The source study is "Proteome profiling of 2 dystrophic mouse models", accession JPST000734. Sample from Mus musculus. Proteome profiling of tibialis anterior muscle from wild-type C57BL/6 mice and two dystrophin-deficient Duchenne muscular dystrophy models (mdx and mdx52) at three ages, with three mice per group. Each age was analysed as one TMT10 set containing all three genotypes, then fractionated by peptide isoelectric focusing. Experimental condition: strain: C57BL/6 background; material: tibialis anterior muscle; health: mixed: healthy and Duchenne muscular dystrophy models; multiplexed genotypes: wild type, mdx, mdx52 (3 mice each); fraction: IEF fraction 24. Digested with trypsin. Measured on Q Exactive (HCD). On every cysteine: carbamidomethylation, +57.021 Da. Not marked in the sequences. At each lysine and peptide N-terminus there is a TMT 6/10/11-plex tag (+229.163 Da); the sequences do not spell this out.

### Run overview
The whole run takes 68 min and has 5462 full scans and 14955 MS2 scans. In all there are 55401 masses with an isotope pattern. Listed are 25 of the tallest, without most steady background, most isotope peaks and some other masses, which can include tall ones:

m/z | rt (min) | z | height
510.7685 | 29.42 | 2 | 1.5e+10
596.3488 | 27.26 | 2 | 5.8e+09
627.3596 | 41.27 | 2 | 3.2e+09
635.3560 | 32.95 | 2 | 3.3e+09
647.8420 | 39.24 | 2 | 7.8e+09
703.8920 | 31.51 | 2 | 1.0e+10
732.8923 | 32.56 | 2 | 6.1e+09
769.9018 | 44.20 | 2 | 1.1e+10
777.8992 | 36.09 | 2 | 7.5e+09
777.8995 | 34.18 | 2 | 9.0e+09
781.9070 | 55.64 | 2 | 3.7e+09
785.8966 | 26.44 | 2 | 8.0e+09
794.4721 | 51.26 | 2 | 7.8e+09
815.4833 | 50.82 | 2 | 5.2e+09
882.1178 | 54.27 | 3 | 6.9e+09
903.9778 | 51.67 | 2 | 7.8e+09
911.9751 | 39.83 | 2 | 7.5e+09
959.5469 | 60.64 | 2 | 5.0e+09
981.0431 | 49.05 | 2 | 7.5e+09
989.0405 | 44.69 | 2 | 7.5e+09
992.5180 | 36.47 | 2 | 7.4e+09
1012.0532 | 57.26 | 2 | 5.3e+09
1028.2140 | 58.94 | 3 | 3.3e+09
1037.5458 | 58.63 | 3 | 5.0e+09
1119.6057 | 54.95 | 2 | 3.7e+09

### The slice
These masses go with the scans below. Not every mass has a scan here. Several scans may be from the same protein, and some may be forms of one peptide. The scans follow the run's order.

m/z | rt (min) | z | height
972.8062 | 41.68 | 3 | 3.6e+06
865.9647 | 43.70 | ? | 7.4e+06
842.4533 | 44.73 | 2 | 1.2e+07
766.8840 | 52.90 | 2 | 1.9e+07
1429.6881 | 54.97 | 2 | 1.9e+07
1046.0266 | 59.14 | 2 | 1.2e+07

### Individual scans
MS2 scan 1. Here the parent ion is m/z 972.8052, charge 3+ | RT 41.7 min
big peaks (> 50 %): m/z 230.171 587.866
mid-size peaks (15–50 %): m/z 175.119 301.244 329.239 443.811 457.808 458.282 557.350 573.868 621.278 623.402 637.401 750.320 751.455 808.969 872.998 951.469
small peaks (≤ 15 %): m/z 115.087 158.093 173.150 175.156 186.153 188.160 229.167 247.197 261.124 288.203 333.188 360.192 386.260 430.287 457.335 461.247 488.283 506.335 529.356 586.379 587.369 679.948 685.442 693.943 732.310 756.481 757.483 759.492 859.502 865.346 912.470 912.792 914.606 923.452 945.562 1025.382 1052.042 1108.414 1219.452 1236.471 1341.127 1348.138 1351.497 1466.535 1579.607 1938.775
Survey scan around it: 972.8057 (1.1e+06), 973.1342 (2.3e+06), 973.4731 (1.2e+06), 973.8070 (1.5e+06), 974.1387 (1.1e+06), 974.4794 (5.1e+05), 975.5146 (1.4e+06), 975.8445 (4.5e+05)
Fragment ions: 230.171 intact tag | 587.866 b6^2+ | 808.969 b10^2+ | 458.282 b2 | 637.401 b7^2+ | 457.808 b4^2+ | 750.320 y6 | 751.455 b9^2+ | 329.239 b1 | 951.469 parent-CH4SO^3+ | 175.119 y1 | 301.244 a1 | 557.350 b3 | 872.998 b11^2+ | 621.278 y5 | 693.943 b8^2+ | 914.606 b4 | 1351.497 y11-CH4SO | 1025.382 y8 | 158.093 y1-NH3 | 1108.414 y9-CH4SO | 865.346 y7 | 1466.535 y12-CH4SO | 586.379 int(EVK) | 529.356 a3 | 1236.471 y10-CH4SO | 430.287 a2 | 261.124 int(PY) | 457.335 int(VK) | 506.335 b5^2+ | 1579.607 y13-CH4SO | 333.188 y3 | 732.310 y6-H2O | 360.192 int(PYV) | 461.247 y4
Possible identities:
* VEVKPYVLDDQM[Oxidation]CDECQGTR: 0.99
From: Cytoplasmic polyadenylation element-binding protein 3 (Cpeb3, Q7TN99)

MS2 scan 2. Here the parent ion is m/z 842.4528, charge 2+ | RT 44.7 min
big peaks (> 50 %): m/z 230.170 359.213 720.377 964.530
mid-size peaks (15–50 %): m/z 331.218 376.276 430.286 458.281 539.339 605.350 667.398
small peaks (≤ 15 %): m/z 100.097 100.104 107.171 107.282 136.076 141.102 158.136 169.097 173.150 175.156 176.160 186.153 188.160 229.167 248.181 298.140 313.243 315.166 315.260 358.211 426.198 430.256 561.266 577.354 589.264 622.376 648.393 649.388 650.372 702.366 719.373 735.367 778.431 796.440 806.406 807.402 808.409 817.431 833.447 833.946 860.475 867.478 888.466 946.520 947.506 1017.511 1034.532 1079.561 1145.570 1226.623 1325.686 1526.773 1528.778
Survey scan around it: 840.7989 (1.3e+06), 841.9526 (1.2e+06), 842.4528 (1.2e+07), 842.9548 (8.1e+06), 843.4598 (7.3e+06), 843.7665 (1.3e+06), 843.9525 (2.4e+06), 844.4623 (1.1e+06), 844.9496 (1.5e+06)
Fragment ions: 230.170 intact tag | 720.377 b4 | 359.213 b1 | 964.530 y6 | 458.281 b2 | 376.276 y1 | 331.218 a1 | 539.339 y2 | 430.286 a2 | 605.350 b3 | 667.398 y3 | 577.354 a3 | 796.440 y4 | 650.372 y3-NH3 | 1017.511 b7 | 867.478 y5 | 426.198 int(PAEQ) | 649.388 y3-H2O | 888.466 b6 | 136.076 immonium Y | 298.140 int(PAE) | 169.097 int(PA) | 947.506 y6-NH3 | 1079.561 y7 | 1226.623 y8 | 833.946 parent-NH3^2+ | 702.366 b4-H2O | 778.431 y4-H2O | 141.102 int(PA-CO) | 860.475 a6 | 1145.570 b8 | 1325.686 y9 | 946.520 y6-H2O | 817.431 b5 | 589.264 int(PAEQY) | 833.447 parent-H2O^2+
Possible identities:
* EVFDPAEQYK: 0.99
From: Caspase-6 (Casp6, O08738)

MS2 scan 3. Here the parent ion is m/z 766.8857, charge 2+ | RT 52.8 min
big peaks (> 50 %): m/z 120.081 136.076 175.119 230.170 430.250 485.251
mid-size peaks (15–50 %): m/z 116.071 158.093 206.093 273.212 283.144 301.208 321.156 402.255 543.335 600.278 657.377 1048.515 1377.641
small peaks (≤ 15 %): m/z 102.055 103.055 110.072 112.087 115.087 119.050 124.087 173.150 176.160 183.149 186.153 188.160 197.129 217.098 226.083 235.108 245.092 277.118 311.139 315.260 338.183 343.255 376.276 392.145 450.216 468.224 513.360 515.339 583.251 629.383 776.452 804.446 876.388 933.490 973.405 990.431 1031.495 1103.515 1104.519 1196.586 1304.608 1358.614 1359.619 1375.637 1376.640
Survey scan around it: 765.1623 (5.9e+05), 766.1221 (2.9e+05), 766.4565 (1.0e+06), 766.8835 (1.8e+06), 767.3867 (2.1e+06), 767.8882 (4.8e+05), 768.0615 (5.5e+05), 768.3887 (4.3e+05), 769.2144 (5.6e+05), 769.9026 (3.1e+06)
Fragment ions: 230.170 intact tag | 485.251 y3 | 120.081 immonium F | 175.119 y1 | 430.250 b2 | 136.076 immonium Y | 657.377 b4 | 301.208 b1 | 1048.515 b7 | 273.212 a1 | 158.093 y1-NH3 | 543.335 b3 | 283.144 int(FY-CO) | 402.255 a2 | 321.156 y2-NH3 | 600.278 y4 | 804.446 b5 | 112.087 immonium R-NH3 | 933.490 b6 | 1104.519 y8 isotope | 102.055 immonium E | 392.145 int(FED) | 1103.515 y8 | 338.183 y2 | 776.452 a5 | 468.224 y3-NH3 | 515.339 a3 | 277.118 int(FE) | 583.251 y4-NH3 | 990.431 y7 | 629.383 a4 | 1031.495 b7-NH3 | 973.405 y7-NH3 | 311.139 int(FY) | 876.388 y6
Possible identities:
* AELNFEDFYR: 0.99
From: Calcium uptake protein 3, mitochondrial (Micu3, Q9CTY5)

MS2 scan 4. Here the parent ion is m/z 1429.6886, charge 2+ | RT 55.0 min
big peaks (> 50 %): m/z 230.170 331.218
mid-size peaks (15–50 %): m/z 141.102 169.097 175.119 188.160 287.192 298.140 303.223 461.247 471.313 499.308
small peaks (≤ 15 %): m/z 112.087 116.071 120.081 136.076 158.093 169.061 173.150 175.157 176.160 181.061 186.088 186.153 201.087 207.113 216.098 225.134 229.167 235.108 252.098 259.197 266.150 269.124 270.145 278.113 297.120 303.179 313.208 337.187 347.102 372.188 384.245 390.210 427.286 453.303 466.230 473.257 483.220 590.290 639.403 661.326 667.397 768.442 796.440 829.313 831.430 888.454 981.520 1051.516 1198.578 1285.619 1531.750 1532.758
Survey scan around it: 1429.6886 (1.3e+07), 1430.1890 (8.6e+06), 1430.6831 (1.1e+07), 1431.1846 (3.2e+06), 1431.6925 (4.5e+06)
Fragment ions: 230.170 intact tag | 331.218 b1 | 303.223 a1 | 499.308 b3 | 471.313 a3 | 461.247 y4 | 169.097 int(PA) | 141.102 int(PA-CO) | 175.119 y1 | 298.140 int(PAE) | 888.454 y9 | 1532.758 y14 isotope | 796.440 b6 | 1285.619 y12 | 1531.750 y14 | 347.102 int(CAD) | 1051.516 y10 | 661.326 y6 | 120.081 immonium F | 201.087 int(AE) | 667.397 b5 | 390.210 y3 | 590.290 y5 | 639.403 a5 | 483.220 int(PAEGQ) | 158.093 y1-NH3 | 207.113 int(SF-CO) | 831.430 y8 | 216.098 int(SQ) | 112.087 immonium R-NH3 | 186.088 int(GQ) | 278.113 int(YGG) | 136.076 immonium Y | 466.230 int(PAPAE) | 235.108 int(SF) | 1198.578 y11 | 337.187 int(PAPA) | 266.150 int(PAP) | 768.442 a6 | 303.179 y2 | 981.520 b8
Possible identities:
* TPAPAEGQCADFVSFYGGLAEASQR: 0.99
From: Malonyl-CoA decarboxylase, mitochondrial (Mlycd, Q99J39)

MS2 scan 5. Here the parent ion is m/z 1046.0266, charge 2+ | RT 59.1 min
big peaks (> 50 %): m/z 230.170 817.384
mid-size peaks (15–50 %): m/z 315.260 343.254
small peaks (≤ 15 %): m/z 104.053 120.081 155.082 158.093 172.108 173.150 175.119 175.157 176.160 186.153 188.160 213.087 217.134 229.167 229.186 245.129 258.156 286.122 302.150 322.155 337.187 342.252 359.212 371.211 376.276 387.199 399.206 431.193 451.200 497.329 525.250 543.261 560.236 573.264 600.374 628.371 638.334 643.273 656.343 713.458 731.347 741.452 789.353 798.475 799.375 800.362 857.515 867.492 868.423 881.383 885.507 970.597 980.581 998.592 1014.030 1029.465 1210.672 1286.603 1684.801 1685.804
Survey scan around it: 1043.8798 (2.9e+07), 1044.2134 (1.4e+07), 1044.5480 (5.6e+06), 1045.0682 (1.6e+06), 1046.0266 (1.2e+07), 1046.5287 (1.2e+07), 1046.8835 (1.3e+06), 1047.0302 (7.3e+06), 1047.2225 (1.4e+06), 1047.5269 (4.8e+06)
Fragment ions: 230.170 intact tag | 817.384 y7-CH4SO | 343.254 b1 | 315.260 a1 | 258.156 y2-CH4SO | 628.371 b4 | 881.383 y7 | 155.082 int(PG) | 175.119 y1 | 286.122 int(PGM) | 885.507 b7 | 1210.672 b10 | 600.374 a4 | 387.199 y3-CH4SO | 497.329 b3 | 1029.465 y9-CH4SO | 1685.804 y16-CH4SO isotope | 741.452 b5 | 998.592 b8 | 1684.801 y16-CH4SO | 1014.030 parent-CH4SO^2+ | 1286.603 y12-CH4SO | 798.475 b6 | 217.134 int(PF-CO) | 431.193 int(PFGE) | 158.093 y1-NH3 | 713.458 a5 | 120.081 immonium F | 399.206 int(PGMI) | 573.264 y5-CH4SO | 322.155 y2 | 245.129 int(PF) | 970.597 a8 | 543.261 int(PGMIGS) | 643.273 int(PDPFGE) | 980.581 b8-H2O | 857.515 a7 | 560.236 int(PFGEE) | 451.200 y3 | 302.150 int(PFG) | 867.492 b7-H2O | 213.087 int(PD) | 104.053 immonium M | 789.353 y14-NH3^2+
Possible identities:
* LPGMIGSLPDPFGEEM[Oxidation]R: 0.99
From: Acid ceramidase (Asah1, Q9WV54)

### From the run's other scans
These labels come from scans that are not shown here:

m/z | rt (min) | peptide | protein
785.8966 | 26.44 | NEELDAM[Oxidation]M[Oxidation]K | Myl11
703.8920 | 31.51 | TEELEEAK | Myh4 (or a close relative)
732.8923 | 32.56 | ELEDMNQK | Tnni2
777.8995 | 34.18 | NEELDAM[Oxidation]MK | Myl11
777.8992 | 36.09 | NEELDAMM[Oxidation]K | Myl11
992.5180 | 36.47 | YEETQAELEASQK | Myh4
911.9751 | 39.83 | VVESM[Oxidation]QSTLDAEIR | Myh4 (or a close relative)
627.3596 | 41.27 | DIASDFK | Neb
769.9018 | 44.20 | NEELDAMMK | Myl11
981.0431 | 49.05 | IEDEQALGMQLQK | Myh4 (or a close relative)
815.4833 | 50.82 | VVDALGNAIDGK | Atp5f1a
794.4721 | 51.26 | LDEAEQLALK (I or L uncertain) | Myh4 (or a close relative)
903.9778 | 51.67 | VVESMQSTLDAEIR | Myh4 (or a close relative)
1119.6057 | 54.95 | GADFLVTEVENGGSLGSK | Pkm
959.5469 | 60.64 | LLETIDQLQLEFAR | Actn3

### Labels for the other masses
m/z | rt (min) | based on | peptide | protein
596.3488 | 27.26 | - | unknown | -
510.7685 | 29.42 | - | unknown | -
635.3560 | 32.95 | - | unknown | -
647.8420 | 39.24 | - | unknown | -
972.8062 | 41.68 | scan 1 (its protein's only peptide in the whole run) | VEVKPYVLDDQM[Oxidation]CDECQGTR | Cpeb3 (rests on one peptide)
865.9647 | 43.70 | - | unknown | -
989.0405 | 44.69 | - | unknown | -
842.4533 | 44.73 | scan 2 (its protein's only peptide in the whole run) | EVFDPAEQYK | Casp6 (rests on one peptide)
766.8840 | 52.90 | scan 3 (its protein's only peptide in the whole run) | AELNFEDFYR | Micu3 (rests on one peptide)
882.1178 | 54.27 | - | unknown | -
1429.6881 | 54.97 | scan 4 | TPAPAEGQCADFVSFYGGLAEASQR | Mlycd
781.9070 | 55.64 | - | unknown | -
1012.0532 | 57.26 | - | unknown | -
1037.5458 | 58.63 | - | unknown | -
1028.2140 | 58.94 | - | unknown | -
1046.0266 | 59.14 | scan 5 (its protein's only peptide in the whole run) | LPGMIGSLPDPFGEEM[Oxidation]R | Asah1 (rests on one peptide)